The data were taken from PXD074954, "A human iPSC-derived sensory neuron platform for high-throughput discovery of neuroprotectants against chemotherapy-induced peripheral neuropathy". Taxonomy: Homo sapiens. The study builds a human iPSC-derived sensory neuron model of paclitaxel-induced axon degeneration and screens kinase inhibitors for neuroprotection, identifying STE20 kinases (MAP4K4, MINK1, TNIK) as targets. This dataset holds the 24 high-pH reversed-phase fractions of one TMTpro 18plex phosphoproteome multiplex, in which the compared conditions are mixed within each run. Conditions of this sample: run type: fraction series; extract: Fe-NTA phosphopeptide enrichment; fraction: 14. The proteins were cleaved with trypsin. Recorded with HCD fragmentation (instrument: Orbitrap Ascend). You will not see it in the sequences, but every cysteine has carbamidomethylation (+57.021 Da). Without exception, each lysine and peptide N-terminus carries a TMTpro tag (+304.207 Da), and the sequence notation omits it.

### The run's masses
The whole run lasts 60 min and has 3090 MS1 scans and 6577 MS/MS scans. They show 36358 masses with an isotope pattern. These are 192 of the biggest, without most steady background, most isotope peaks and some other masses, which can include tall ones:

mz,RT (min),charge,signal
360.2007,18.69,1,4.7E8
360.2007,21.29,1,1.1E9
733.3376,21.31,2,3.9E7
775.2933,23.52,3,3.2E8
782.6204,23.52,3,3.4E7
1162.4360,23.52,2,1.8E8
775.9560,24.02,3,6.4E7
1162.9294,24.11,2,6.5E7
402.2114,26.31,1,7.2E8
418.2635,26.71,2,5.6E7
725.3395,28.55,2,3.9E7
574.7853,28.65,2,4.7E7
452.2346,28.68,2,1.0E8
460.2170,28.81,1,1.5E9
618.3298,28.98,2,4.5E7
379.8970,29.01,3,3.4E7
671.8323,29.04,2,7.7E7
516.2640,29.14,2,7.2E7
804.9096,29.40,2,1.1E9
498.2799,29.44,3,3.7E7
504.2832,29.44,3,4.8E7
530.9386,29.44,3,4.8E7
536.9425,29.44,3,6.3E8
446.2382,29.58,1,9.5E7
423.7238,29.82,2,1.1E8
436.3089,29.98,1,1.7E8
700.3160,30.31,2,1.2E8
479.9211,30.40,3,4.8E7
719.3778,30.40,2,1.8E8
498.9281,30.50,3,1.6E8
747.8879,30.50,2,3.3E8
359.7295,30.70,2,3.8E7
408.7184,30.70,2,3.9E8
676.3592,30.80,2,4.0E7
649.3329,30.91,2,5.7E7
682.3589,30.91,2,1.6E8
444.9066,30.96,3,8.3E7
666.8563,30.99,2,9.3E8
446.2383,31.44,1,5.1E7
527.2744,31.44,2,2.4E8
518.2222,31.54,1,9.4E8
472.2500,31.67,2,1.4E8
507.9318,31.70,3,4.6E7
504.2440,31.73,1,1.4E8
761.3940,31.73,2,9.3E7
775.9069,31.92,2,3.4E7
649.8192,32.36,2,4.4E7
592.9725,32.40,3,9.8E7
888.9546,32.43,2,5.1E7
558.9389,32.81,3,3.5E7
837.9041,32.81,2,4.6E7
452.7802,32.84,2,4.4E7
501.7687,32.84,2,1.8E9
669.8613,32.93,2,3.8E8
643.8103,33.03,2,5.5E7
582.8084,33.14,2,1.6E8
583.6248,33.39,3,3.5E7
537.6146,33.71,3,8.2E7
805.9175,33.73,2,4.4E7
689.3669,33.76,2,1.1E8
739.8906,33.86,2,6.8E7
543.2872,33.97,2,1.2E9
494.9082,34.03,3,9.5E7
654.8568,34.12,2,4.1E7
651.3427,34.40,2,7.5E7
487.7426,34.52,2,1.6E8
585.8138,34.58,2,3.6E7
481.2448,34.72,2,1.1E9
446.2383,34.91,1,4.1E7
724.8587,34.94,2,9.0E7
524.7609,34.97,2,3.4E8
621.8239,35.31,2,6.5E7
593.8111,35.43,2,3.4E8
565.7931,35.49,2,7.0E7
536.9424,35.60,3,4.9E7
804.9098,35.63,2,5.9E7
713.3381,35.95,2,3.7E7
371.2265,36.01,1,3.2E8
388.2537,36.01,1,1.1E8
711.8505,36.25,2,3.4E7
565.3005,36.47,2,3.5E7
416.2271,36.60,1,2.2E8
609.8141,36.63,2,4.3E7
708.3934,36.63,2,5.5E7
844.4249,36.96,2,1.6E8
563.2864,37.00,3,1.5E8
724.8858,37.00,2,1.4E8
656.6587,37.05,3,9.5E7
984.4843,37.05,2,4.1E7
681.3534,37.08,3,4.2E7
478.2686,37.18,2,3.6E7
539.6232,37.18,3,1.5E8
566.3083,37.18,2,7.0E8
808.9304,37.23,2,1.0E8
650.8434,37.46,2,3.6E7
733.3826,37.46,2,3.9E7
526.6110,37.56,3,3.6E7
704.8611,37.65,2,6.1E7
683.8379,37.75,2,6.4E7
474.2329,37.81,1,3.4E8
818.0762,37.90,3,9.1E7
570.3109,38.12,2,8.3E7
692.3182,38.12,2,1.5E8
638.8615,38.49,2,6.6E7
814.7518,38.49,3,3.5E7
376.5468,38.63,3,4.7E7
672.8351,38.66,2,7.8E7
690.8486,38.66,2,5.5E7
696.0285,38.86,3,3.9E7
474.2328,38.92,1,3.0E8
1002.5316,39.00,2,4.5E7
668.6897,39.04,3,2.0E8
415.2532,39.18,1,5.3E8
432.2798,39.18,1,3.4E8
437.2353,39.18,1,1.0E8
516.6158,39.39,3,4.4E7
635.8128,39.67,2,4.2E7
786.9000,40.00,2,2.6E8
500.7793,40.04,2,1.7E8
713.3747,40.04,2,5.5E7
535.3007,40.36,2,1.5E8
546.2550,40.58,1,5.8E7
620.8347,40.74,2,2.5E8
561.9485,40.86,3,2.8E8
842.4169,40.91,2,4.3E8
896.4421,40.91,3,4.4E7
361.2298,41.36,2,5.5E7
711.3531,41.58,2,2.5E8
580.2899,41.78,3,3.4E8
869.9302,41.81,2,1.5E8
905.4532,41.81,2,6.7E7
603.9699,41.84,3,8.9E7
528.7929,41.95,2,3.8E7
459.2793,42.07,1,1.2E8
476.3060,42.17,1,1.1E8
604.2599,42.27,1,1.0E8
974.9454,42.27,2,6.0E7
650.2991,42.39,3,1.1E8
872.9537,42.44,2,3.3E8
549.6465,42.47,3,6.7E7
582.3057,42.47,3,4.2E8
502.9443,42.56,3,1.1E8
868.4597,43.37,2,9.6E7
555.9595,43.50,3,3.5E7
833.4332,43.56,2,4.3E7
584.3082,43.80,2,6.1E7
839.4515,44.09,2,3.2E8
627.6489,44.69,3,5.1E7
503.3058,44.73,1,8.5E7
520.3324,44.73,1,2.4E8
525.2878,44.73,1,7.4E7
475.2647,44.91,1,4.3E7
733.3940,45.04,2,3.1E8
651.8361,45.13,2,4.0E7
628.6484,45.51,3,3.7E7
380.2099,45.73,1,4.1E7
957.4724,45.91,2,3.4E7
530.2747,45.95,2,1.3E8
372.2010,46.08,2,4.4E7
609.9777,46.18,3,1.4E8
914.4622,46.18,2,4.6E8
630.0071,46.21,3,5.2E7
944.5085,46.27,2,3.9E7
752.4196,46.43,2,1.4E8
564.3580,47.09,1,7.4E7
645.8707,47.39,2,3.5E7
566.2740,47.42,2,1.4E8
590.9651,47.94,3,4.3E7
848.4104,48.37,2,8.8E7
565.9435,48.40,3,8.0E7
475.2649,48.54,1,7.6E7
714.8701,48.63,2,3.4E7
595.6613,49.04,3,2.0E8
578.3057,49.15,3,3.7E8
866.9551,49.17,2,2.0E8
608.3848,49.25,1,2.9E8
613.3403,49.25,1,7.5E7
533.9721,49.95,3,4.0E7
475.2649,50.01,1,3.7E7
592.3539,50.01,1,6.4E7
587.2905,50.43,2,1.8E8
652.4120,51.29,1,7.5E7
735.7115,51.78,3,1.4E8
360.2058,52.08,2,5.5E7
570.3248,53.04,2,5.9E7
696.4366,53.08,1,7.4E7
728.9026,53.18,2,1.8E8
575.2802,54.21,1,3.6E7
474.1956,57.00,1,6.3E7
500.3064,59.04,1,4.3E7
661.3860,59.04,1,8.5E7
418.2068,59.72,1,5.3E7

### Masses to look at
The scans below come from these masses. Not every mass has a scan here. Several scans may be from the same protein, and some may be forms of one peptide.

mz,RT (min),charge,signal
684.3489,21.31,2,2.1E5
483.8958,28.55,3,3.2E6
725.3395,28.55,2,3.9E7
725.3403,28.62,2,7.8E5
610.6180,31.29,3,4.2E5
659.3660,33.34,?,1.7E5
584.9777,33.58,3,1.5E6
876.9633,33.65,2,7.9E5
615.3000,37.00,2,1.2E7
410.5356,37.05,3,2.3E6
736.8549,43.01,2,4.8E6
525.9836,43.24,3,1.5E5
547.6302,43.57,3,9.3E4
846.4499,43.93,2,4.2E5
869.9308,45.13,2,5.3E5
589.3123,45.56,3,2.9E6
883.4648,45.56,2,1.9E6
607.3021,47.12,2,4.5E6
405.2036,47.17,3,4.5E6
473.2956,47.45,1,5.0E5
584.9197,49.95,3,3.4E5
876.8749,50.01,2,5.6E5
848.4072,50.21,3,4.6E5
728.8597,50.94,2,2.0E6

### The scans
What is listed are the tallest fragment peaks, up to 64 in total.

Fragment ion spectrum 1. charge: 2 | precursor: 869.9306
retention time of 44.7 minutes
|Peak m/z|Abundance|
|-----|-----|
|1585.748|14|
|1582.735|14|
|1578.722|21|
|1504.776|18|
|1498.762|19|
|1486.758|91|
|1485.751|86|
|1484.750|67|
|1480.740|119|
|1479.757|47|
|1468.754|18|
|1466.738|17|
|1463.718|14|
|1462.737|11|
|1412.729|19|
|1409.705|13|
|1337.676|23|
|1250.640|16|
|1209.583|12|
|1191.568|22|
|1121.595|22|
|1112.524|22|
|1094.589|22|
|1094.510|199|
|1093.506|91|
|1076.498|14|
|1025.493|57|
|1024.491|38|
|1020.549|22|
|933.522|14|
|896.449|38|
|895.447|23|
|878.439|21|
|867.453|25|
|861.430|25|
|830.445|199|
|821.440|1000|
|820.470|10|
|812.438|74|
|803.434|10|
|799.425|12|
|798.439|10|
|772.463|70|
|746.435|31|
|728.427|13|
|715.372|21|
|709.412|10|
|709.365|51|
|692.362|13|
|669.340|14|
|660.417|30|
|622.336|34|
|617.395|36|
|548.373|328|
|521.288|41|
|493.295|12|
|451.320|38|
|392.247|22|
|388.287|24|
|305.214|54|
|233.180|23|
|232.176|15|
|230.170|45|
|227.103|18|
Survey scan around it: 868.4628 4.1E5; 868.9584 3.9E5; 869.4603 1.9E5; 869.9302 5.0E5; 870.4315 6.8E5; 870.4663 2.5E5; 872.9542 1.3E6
Marked peaks:
mz,ion
451.320,y1
548.373,y2
715.372,y3
392.247,b1
521.288,b2
622.336,b3
709.365,b4
895.447,b5
1024.491,b6
617.395,y3-H3PO4
746.435,y4-H3PO4
1093.506,b7-H3PO4
493.295,a2
867.453,a5
305.214,whole tag
Match: SETSWES[+79.9663]PK (very high, 99%)

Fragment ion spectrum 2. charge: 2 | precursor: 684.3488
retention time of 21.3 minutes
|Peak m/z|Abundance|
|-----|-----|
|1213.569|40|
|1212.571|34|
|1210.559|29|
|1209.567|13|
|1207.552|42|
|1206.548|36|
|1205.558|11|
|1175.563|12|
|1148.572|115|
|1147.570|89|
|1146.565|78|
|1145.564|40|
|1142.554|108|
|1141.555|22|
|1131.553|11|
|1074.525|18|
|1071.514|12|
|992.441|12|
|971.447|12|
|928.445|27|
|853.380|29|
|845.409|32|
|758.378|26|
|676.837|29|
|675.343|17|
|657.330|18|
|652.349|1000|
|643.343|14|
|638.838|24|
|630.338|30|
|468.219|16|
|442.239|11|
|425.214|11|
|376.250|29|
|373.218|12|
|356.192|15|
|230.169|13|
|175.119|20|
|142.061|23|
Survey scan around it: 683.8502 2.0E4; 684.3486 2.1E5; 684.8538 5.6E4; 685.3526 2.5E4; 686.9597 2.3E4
Marked peaks:
mz,ion
175.119,y1
373.218,y3
442.239,y4
657.330,y6
758.378,y7
845.409,y8
992.441,y9
376.250,b1
356.192,y3-NH3
425.214,y4-NH3
928.445,y9-CH4SO
1074.525,b8-H2O
1175.563,b9-H2O
652.349,p-CH4SO 2+
675.343,p-H2O 2+
Match: AM[+15.9949]STSQS[-18.0106]PTR (very low, 35%)

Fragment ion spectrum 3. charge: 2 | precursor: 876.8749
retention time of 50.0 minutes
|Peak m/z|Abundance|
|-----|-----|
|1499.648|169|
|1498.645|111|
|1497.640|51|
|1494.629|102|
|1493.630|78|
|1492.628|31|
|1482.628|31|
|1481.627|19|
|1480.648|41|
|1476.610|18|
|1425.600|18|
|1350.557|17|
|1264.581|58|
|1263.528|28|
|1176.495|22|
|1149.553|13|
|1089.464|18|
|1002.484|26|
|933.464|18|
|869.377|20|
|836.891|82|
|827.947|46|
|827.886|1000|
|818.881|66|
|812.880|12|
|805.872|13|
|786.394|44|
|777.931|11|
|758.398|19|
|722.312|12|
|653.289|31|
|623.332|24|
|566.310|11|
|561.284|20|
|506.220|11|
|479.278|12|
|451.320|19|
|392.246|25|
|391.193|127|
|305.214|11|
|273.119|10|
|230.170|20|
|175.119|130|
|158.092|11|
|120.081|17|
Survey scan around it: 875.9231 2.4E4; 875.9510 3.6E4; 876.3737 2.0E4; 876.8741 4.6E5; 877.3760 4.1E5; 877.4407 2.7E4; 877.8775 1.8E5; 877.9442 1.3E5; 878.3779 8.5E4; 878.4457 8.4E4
Marked peaks:
mz,ion
175.119,y1
391.193,y3
506.220,y4
653.289,y5
392.246,b1
479.278,b2
566.310,b3
623.332,b4
786.394,b5
933.464,b6
158.092,y1-NH3
273.119,y2-NH3
722.312,y6-H3PO4
869.377,y7-H3PO4
1089.464,y9-H3PO4
1176.495,y10-H3PO4
1263.528,y11-H3PO4
1002.484,b7-H3PO4
1149.553,b8-H3PO4
1264.581,b9-H3PO4
1480.648,b11-H3PO4
758.398,a5
827.886,p-H3PO4 2+
120.081,immonium F
305.214,whole tag
Match: SSSGYFS[+79.9663]FDTDR (very high, 99%)

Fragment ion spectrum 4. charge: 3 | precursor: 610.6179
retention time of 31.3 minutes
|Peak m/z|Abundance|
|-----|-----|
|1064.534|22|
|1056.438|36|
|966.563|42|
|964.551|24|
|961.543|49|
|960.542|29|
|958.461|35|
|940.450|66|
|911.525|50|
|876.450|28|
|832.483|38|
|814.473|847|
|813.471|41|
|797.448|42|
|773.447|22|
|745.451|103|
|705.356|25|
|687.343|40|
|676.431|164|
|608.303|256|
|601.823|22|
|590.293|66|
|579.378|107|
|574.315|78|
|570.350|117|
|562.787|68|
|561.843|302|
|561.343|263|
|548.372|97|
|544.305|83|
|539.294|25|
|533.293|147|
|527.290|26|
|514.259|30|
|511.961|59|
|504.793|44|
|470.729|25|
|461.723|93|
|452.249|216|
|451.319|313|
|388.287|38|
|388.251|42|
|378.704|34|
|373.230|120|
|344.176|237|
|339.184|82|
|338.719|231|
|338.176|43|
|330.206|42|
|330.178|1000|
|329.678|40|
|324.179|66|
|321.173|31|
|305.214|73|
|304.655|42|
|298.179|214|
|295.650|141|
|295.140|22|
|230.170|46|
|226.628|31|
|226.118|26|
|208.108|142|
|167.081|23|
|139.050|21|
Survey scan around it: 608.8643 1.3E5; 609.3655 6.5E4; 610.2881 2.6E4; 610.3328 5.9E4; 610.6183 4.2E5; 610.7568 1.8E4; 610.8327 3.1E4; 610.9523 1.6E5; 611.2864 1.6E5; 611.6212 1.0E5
Marked peaks:
mz,ion
451.319,y1
579.378,y2
676.431,y3
338.719,y3 2+
514.259,y6 2+
562.787,y7 2+
452.249,b1
330.206,y3-NH3 2+
745.451,y4-H3PO4
373.230,y4-H3PO4 2+
832.483,y5-H3PO4
608.303,b3-H3PO4
705.356,b4-H3PO4
1056.438,b7-H3PO4
305.214,whole tag
Match: M[+15.9949]SS[+79.9663]PPSS[+79.9663]PQK (moderate, 80%); M[+15.9949]S[+79.9663]SPPSS[+79.9663]PQK (very low, 15%)
These differ only in where the modification sits.

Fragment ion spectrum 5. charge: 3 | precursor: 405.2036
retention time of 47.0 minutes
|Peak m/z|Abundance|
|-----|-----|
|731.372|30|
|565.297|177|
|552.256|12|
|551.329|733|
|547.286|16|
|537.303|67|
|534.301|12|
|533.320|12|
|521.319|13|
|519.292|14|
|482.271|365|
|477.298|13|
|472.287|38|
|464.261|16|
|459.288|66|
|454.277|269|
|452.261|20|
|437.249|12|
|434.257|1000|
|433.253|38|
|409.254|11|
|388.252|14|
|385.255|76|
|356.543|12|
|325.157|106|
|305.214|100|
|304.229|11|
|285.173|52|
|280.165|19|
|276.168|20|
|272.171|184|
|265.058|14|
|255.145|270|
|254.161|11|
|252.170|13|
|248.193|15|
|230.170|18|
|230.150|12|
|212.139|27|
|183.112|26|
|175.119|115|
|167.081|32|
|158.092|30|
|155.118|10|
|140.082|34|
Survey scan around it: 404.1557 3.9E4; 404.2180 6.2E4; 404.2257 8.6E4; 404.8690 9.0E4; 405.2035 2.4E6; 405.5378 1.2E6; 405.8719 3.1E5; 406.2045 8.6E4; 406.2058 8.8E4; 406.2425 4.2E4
Marked peaks:
mz,ion
175.119,y1
272.171,y2
385.255,y3
552.256,y4
325.157,y5 2+
434.257,b1
565.297,b2
158.092,y1-NH3
254.161,y2-H2O
255.145,y2-NH3
454.277,y4-H3PO4
551.329,y5-H3PO4
276.168,y5-H3PO4 2+
547.286,b2-H2O
731.372,b4-H3PO4
537.303,a2
265.058,int(PS[+79.9663])
305.214,whole tag
Match: EMPS[+79.9663]LPR (very high, 99%)

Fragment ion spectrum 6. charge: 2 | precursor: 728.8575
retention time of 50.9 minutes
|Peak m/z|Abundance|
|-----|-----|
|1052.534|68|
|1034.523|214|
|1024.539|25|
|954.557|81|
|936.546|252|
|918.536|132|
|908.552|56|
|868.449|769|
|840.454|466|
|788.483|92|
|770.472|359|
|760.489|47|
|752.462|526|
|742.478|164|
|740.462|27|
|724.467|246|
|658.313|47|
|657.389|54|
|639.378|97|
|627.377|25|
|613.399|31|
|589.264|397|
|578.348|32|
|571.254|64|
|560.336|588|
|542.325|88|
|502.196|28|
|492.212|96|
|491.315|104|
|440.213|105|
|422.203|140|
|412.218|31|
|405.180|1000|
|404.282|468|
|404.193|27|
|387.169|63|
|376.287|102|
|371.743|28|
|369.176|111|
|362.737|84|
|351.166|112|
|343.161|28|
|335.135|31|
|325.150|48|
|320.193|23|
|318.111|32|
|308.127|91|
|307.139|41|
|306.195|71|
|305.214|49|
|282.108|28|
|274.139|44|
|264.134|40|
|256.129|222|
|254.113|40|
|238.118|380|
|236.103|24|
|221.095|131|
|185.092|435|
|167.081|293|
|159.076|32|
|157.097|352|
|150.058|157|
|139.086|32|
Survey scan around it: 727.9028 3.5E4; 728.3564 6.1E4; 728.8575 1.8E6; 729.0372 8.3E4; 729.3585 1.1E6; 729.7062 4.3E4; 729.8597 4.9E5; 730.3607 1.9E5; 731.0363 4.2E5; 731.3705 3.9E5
Marked peaks:
mz,ion
150.058,y1
221.095,y2
308.127,y3
405.180,y4
492.212,y5
589.264,y6
404.282,b1
491.315,b2
658.313,b3
868.449,b5
1052.534,b7
387.169,y4-H2O
571.254,y6-H2O
560.336,b3-H3PO4
657.389,b4-H3PO4
770.472,b5-H3PO4
954.557,b7-H3PO4
1034.523,b7-H2O
376.287,a1
840.454,a5
1024.539,a7
157.097,int(PS-CO)
159.076,int(SA)
167.081,int(PS-H2O)
185.092,int(PS)
238.118,int(PSA-H2O)
256.129,int(PSA)
343.161,int(SPSA)
369.176,int(PSPS)
440.213,int(PSPSA)
305.214,whole tag
Match: VSS[+79.9663]PLPSPSAM (very high, 99%)

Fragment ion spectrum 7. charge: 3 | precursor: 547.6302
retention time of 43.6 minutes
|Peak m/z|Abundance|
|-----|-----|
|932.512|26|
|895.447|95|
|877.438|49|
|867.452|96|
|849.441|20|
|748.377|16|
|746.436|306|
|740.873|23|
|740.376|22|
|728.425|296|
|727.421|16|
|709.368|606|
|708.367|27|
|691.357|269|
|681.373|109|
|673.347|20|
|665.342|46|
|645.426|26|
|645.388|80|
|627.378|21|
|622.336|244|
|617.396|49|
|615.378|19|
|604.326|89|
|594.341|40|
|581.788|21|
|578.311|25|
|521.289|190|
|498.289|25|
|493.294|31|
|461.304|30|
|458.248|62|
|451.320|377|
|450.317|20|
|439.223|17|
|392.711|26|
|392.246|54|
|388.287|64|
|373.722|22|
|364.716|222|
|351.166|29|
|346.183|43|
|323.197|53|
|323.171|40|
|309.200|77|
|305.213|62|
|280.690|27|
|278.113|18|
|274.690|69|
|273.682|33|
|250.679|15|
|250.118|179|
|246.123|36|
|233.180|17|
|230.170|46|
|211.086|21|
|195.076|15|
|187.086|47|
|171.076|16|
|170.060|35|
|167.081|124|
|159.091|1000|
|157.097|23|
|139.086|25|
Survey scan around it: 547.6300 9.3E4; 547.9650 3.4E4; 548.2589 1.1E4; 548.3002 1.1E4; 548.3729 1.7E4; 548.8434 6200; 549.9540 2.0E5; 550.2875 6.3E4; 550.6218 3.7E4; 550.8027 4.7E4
Relative to scan 1, the neutral mass is about 97.98 Da lighter. Shared peaks include scan 1's b1, b2, b3, b4, b5 and y1. Moved by the same mass: scan 1's y3 to 617.396.
Marked peaks:
mz,ion
451.320,y1
274.690,y2 2+
617.396,y3
309.200,y3 2+
746.436,y4
373.722,y4 2+
932.512,y5
392.246,b1
521.289,b2
622.336,b3
709.368,b4
895.447,b5
728.425,y4-H2O
364.716,y4-H2O 2+
458.248,y5-NH3 2+
604.326,b3-H2O
691.357,b4-H2O
877.438,b5-H2O
493.294,a2
594.341,a3
681.373,a4
867.452,a5
139.086,int(S[-18.0106]P-CO)
167.081,int(S[-18.0106]P)
159.091,immonium W
305.213,whole tag
Match: SETSWES[-18.0106]PK (high, 90%)

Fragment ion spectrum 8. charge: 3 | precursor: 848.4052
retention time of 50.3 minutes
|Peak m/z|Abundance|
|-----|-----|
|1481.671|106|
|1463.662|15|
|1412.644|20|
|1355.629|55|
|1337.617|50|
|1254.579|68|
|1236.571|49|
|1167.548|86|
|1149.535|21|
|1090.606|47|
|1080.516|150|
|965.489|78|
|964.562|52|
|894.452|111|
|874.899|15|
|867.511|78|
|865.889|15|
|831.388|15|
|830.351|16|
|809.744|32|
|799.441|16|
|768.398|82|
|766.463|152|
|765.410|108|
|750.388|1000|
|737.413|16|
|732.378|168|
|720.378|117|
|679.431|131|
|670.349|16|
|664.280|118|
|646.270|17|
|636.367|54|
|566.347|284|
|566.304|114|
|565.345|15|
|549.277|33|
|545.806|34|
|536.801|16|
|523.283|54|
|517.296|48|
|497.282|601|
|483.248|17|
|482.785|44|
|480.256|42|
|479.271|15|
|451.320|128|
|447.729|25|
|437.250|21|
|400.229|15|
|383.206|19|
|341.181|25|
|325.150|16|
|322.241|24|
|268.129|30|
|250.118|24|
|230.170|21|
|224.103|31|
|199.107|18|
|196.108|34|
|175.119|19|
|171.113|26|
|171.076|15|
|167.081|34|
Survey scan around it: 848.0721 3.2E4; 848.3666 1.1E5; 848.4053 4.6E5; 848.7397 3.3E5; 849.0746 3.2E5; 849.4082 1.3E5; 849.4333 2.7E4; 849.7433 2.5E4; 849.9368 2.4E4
Marked peaks: no ion series assigned
Match: unidentified

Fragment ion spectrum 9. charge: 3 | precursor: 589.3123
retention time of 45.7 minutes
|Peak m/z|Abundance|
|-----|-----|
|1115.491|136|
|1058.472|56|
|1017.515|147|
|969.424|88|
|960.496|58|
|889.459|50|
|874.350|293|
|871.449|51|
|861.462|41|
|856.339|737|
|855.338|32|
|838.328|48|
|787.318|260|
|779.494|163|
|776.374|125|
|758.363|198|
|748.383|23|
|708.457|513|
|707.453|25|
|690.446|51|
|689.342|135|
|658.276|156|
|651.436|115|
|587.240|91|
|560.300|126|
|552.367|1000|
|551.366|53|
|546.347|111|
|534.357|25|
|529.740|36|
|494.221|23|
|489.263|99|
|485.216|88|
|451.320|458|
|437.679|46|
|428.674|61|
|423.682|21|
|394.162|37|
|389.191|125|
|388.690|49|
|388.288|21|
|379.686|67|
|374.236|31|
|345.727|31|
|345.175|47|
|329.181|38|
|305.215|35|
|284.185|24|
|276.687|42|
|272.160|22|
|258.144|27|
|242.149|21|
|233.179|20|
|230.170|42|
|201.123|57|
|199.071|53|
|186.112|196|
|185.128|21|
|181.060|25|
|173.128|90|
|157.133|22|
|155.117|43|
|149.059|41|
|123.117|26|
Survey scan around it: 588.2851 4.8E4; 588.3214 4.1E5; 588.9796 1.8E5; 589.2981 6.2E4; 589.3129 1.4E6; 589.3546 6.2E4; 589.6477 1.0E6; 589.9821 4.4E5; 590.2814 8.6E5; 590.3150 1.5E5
Marked peaks:
mz,ion
451.320,y1
552.367,y2
276.687,y2 2+
651.436,y3
708.457,y4
779.494,y5
587.240,b2
658.276,b3
787.318,b4
874.350,b5
1058.472,b7
1115.491,b8
534.357,y2-H2O
690.446,y4-H2O
345.727,y4-H2O 2+
489.263,b2-H3PO4
560.300,b3-H3PO4
689.342,b4-H3PO4
776.374,b5-H3PO4
856.339,b5-H2O
889.459,b6-H3PO4
969.424,b6-H2O
960.496,b7-H3PO4
1017.515,b8-H3PO4
157.133,int(LA-CO)
173.128,int(SL-CO)
185.128,int(LA)
201.123,int(SL)
242.149,int(LAG)
258.144,int(GVT)
272.160,int(SLA)
329.181,int(SLAG)
305.215,whole tag
Match: S[+79.9663]DAESLAGVTK (very high, 99%)

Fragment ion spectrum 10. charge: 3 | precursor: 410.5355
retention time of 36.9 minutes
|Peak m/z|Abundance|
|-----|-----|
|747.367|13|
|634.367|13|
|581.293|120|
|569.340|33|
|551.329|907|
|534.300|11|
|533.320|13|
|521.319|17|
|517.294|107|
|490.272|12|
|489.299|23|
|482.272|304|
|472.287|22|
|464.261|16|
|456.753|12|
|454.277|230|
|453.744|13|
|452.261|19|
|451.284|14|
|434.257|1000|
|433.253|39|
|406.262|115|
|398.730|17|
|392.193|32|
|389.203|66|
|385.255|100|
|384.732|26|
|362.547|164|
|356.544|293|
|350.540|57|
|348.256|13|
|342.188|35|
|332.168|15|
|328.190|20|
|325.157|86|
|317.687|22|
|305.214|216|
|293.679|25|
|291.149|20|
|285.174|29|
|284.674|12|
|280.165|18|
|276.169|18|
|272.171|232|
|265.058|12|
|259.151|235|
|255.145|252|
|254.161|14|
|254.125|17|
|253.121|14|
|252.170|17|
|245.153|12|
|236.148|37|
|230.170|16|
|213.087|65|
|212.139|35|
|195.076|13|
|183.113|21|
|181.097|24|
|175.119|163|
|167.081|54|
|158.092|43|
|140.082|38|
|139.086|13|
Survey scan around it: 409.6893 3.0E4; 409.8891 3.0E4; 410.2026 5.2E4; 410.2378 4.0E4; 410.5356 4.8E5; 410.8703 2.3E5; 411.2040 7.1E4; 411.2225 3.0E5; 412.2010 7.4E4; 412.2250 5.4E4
Compared with scan 5, the neutral mass is about 16.00 Da heavier. Shared peaks include scan 5's b1, y1, y2, y3 and y5 2+. Shifted by that mass: scan 5's b2 to 581.293.
Marked peaks:
mz,ion
175.119,y1
272.171,y2
385.255,y3
325.157,y5 2+
434.257,b1
581.293,b2
158.092,y1-NH3
254.161,y2-H2O
255.145,y2-NH3
454.277,y4-H3PO4
551.329,y5-H3PO4
276.169,y5-H3PO4 2+
517.294,b2-CH4SO
747.367,b4-H3PO4
406.262,a1
389.203,p-CH4SO 3+
265.058,int(PS[+79.9663])
305.214,whole tag
Match: EM[+15.9949]PS[+79.9663]LPR (very high, 99%)

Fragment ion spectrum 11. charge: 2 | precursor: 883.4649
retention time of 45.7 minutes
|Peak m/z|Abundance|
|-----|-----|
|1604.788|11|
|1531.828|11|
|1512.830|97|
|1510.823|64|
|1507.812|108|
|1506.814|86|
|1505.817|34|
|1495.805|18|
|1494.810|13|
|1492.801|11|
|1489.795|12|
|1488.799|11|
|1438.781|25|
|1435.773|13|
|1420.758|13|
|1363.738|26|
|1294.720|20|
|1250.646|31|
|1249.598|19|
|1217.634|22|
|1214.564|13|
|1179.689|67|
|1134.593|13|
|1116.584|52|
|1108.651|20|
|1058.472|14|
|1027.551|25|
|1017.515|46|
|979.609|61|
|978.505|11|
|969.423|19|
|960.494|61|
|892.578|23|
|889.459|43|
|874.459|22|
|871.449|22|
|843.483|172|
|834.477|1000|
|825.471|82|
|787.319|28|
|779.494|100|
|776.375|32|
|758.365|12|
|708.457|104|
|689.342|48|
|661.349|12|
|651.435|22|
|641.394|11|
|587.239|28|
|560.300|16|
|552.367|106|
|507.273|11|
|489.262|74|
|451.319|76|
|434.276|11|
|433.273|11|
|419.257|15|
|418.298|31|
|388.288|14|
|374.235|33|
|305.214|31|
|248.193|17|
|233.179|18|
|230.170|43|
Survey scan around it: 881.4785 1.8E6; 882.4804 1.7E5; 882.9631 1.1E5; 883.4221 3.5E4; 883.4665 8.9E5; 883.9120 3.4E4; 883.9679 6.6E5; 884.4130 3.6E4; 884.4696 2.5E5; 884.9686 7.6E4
The same neutral mass as scan 9, at another charge and at about the same time. The peaks in common include that scan's b2, b4, b7, y1, y2, y3, y4 and y5.
Marked peaks:
mz,ion
451.319,y1
552.367,y2
651.435,y3
708.457,y4
779.494,y5
892.578,y6
979.609,y7
1108.651,y8
1179.689,y9
1294.720,y10
587.239,b2
787.319,b4
1058.472,b7
1214.564,b9
489.262,b2-H3PO4
560.300,b3-H3PO4
689.342,b4-H3PO4
776.375,b5-H3PO4
889.459,b6-H3PO4
969.423,b6-H2O
960.494,b7-H3PO4
1017.515,b8-H3PO4
1116.584,b9-H3PO4
1217.634,b10-H3PO4
834.477,p-H3PO4 2+
874.459,p-H2O 2+
305.214,whole tag
Match: S[+79.9663]DAESLAGVTK (very high, 99%)

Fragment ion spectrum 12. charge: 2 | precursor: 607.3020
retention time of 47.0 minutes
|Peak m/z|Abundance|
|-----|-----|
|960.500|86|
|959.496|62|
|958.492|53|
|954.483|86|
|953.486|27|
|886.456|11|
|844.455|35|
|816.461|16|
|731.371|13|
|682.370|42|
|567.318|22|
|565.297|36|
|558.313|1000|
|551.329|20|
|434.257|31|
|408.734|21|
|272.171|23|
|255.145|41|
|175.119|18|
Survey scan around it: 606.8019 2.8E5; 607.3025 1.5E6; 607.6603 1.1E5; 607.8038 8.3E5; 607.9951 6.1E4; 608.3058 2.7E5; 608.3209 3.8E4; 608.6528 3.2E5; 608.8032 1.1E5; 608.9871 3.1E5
Same neutral mass as scan 5, at another charge and at about the same time. Recurring here: scan 5's b1, b2, y1 and y2.
Marked peaks:
mz,ion
175.119,y1
272.171,y2
434.257,b1
565.297,b2
255.145,y2-NH3
551.329,y5-H3PO4
682.370,y6-H3PO4
731.371,b4-H3PO4
844.455,b5-H3PO4
558.313,p-H3PO4 2+
Match: EMPS[+79.9663]LPR (very high, 99%)

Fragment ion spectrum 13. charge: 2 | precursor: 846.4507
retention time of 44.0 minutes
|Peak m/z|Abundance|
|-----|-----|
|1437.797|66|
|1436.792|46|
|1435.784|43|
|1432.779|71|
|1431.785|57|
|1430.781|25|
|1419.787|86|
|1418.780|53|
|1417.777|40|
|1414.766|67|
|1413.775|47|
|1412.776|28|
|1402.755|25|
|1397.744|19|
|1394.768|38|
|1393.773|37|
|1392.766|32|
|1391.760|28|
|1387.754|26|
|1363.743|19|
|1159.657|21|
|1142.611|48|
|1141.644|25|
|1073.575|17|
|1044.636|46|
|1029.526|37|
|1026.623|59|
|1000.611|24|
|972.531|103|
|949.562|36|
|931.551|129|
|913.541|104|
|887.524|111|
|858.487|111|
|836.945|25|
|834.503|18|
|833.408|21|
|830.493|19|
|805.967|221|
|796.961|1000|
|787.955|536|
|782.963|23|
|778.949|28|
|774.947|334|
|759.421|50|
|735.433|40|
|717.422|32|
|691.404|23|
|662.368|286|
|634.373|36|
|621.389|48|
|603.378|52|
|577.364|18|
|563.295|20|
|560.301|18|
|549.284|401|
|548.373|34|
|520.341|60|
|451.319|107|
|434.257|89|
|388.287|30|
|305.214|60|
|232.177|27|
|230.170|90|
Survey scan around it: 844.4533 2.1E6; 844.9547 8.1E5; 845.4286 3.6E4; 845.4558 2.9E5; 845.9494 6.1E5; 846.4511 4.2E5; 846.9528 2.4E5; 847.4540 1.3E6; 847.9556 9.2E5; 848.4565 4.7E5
Marked peaks:
mz,ion
451.319,y1
833.408,y4
1029.526,y6
1142.611,y7
434.257,b1
549.284,b2
662.368,b3
759.421,b4
858.487,b5
972.531,b6
1073.575,b7
520.341,y2-H3PO4
621.389,y3-H3PO4
735.433,y4-H3PO4
834.503,y5-H3PO4
931.551,y6-H3PO4
1044.636,y7-H3PO4
563.295,y7-NH3 2+
1159.657,y8-H3PO4
634.373,a3
830.493,a5
796.961,p-H3PO4 2+
836.945,p-H2O 2+
305.214,whole tag
Match: EDLPVNTS[+79.9663]K at M+1 (high, 95%)

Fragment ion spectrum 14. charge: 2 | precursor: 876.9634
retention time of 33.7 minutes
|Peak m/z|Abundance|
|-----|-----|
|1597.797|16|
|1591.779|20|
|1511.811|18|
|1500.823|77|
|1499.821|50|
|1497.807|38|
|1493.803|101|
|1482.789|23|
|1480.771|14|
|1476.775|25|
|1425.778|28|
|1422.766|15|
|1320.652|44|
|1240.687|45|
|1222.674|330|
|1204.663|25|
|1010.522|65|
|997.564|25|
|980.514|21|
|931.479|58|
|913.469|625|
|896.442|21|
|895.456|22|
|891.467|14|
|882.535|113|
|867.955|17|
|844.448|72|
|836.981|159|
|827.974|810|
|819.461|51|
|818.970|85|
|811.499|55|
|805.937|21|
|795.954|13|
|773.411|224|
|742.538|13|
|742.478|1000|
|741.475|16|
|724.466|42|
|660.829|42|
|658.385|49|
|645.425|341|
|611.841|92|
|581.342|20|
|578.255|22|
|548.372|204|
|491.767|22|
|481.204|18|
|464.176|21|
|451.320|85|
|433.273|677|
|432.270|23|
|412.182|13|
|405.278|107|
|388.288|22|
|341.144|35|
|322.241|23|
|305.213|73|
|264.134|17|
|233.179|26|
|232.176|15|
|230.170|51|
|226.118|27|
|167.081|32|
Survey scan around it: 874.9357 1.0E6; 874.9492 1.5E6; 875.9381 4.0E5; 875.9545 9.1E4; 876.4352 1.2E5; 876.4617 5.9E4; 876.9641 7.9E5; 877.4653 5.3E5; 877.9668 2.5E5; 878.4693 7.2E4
Marked peaks:
mz,ion
451.320,y1
548.372,y2
645.425,y3
742.478,y4
980.514,y6
1320.652,y9
660.829,y9 2+
433.273,b1
658.385,b3
773.411,b4
844.448,b5
724.466,y4-H2O
811.499,y5-H3PO4
891.467,y5-H2O
882.535,y6-H3PO4
997.564,y7-H3PO4
1222.674,y9-H3PO4
611.841,y9-H3PO4 2+
913.469,b6-H3PO4
1010.522,b7-H3PO4
405.278,a1
827.974,p-H3PO4 2+
867.955,p-H2O 2+
226.118,int(PQ)
341.144,int(PQD)
412.182,int(PQDA)
305.213,whole tag
Match: QPQDAS[+79.9663]PPPK (very high, 99%)

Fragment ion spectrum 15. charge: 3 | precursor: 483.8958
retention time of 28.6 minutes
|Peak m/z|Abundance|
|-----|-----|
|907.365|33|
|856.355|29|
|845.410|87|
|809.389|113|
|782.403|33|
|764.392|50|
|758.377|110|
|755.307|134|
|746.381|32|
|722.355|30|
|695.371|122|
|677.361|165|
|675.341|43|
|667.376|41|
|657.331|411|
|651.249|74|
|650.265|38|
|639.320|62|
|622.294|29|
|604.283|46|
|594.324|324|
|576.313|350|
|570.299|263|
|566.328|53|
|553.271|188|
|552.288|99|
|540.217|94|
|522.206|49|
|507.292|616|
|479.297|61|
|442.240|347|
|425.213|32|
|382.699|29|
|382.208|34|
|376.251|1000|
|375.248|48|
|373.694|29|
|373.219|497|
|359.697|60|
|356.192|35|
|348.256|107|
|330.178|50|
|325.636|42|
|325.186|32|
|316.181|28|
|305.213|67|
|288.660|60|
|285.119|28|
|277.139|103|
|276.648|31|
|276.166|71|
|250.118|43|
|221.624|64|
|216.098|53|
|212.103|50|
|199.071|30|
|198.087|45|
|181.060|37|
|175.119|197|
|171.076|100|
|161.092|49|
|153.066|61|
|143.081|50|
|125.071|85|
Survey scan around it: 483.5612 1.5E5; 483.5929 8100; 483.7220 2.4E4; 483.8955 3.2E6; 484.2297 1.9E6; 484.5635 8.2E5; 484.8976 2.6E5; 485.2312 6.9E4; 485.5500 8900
Marked peaks:
mz,ion
175.119,y1
276.166,y2
373.219,y3
540.217,y4
755.307,y6
856.355,y7
376.251,b1
507.292,b2
594.324,b3
695.371,b4
782.403,b5
356.192,y3-NH3
442.240,y4-H3PO4
522.206,y4-H2O
221.624,y4-H3PO4 2+
570.299,y5-H3PO4
650.265,y5-H2O
651.249,y5-NH3
325.636,y5-H2O 2+
657.331,y6-H3PO4
758.377,y7-H3PO4
845.410,y8-H3PO4
576.313,b3-H2O
677.361,b4-H2O
764.392,b5-H2O
348.256,a1
479.297,a2
566.328,a3
667.376,a4
198.087,int(SQ-H2O)
216.098,int(SQ)
305.213,whole tag
Match: AMSTSQS[+79.9663]PTR (very high, 99%)

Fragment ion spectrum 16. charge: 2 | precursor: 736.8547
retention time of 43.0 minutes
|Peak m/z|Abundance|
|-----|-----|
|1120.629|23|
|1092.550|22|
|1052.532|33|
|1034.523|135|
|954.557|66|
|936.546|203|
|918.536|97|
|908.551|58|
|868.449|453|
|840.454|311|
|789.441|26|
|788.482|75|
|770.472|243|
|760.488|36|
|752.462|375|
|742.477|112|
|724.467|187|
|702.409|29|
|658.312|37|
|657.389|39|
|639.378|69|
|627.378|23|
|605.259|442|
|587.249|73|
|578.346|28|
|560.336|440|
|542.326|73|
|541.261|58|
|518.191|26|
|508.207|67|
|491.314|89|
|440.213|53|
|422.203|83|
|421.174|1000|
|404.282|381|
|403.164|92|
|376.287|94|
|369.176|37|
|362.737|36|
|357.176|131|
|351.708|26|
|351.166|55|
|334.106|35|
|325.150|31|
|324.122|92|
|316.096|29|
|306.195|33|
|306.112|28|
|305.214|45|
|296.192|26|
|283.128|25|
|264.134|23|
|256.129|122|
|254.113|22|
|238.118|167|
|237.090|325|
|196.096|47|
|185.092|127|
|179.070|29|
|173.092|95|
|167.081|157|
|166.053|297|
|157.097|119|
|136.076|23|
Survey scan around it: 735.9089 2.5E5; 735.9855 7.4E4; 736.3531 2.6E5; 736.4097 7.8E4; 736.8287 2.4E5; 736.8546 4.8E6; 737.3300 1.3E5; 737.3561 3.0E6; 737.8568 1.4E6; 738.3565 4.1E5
Against scan 6, the neutral mass is about 15.99 Da heavier. The peaks in common include that scan's b1, b2, b3, b5 and b7. Shifted by that mass: scan 6's y1 to 166.053, y2 to 237.090, y3 to 324.122, y4 to 421.174, y5 to 508.207.
Marked peaks:
mz,ion
166.053,y1
237.090,y2
324.122,y3
421.174,y4
508.207,y5
605.259,y6
404.282,b1
491.314,b2
658.312,b3
868.449,b5
1052.532,b7
173.092,y2-CH4SO
306.112,y3-H2O
357.176,y4-CH4SO
403.164,y4-H2O
541.261,y6-CH4SO
587.249,y6-H2O
560.336,b3-H3PO4
657.389,b4-H3PO4
770.472,b5-H3PO4
954.557,b7-H3PO4
1034.523,b7-H2O
376.287,a1
840.454,a5
157.097,int(PS-CO)
167.081,int(PS-H2O)
185.092,int(PS)
238.118,int(PSA-H2O)
256.129,int(PSA)
369.176,int(PSPS)
440.213,int(PSPSA)
305.214,whole tag
Match: VSS[+79.9663]PLPSPSAM[+15.9949] (very high, 99%)

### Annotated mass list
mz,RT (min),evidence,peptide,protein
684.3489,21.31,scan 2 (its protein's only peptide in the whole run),AM[+15.9949]STSQS[-18.0106]PTR (only a guess),"ZKSCAN8, if the peptide is right (rests on one peptide)"
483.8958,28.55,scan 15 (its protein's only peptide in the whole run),AMSTSQS[+79.9663]PTR,ZKSCAN8 (rests on one peptide)
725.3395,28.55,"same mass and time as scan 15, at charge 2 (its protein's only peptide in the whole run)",AMSTSQS[+79.9663]PTR,ZKSCAN8 (rests on one peptide)
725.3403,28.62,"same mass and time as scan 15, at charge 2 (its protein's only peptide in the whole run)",AMSTSQS[+79.9663]PTR,ZKSCAN8 (rests on one peptide)
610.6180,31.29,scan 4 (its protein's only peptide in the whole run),M[+15.9949]SS[+79.9663]PPSS[+79.9663]PQK (site uncertain),FNDC3A (rests on one peptide)
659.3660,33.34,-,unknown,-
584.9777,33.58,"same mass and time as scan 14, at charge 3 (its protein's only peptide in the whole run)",QPQDAS[+79.9663]PPPK,DNMBP (rests on one peptide)
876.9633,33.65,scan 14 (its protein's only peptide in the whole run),QPQDAS[+79.9663]PPPK,DNMBP (rests on one peptide)
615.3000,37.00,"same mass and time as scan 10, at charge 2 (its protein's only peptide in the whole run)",EM[+15.9949]PS[+79.9663]LPR,PLD2 (or a close relative) (rests on one peptide)
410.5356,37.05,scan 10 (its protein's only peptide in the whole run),EM[+15.9949]PS[+79.9663]LPR,PLD2 (or a close relative) (rests on one peptide)
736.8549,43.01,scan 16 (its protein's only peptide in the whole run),VSS[+79.9663]PLPSPSAM[+15.9949],GATAD2B (rests on one peptide)
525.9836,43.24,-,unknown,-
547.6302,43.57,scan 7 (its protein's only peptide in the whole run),SETSWES[-18.0106]PK,MTDH (rests on one peptide)
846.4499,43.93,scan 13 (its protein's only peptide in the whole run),EDLPVNTS[+79.9663]K at M+1,MTDH (rests on one peptide)
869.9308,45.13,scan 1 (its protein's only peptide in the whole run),SETSWES[+79.9663]PK,MTDH (rests on one peptide)
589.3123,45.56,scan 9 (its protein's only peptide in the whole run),S[+79.9663]DAESLAGVTK,PTPN13 (rests on one peptide)
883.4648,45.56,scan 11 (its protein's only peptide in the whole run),S[+79.9663]DAESLAGVTK,PTPN13 (rests on one peptide)
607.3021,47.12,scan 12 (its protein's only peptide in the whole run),EMPS[+79.9663]LPR,PLD2 (or a close relative) (rests on one peptide)
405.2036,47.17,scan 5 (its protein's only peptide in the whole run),EMPS[+79.9663]LPR,PLD2 (or a close relative) (rests on one peptide)
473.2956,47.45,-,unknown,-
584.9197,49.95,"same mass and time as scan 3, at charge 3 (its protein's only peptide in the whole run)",SSSGYFS[+79.9663]FDTDR,BCL2L11 (rests on one peptide)
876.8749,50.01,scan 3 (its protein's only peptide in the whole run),SSSGYFS[+79.9663]FDTDR,BCL2L11 (rests on one peptide)
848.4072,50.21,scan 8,unknown,-
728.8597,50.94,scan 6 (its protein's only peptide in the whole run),VSS[+79.9663]PLPSPSAM,GATAD2B (rests on one peptide)

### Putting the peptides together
- Scans 1, 7 and 13: 2 peptides of Protein LYRIC (MTDH, Q86UE4). These scans cover residues 471-479 and 562-570 of its 582 residues.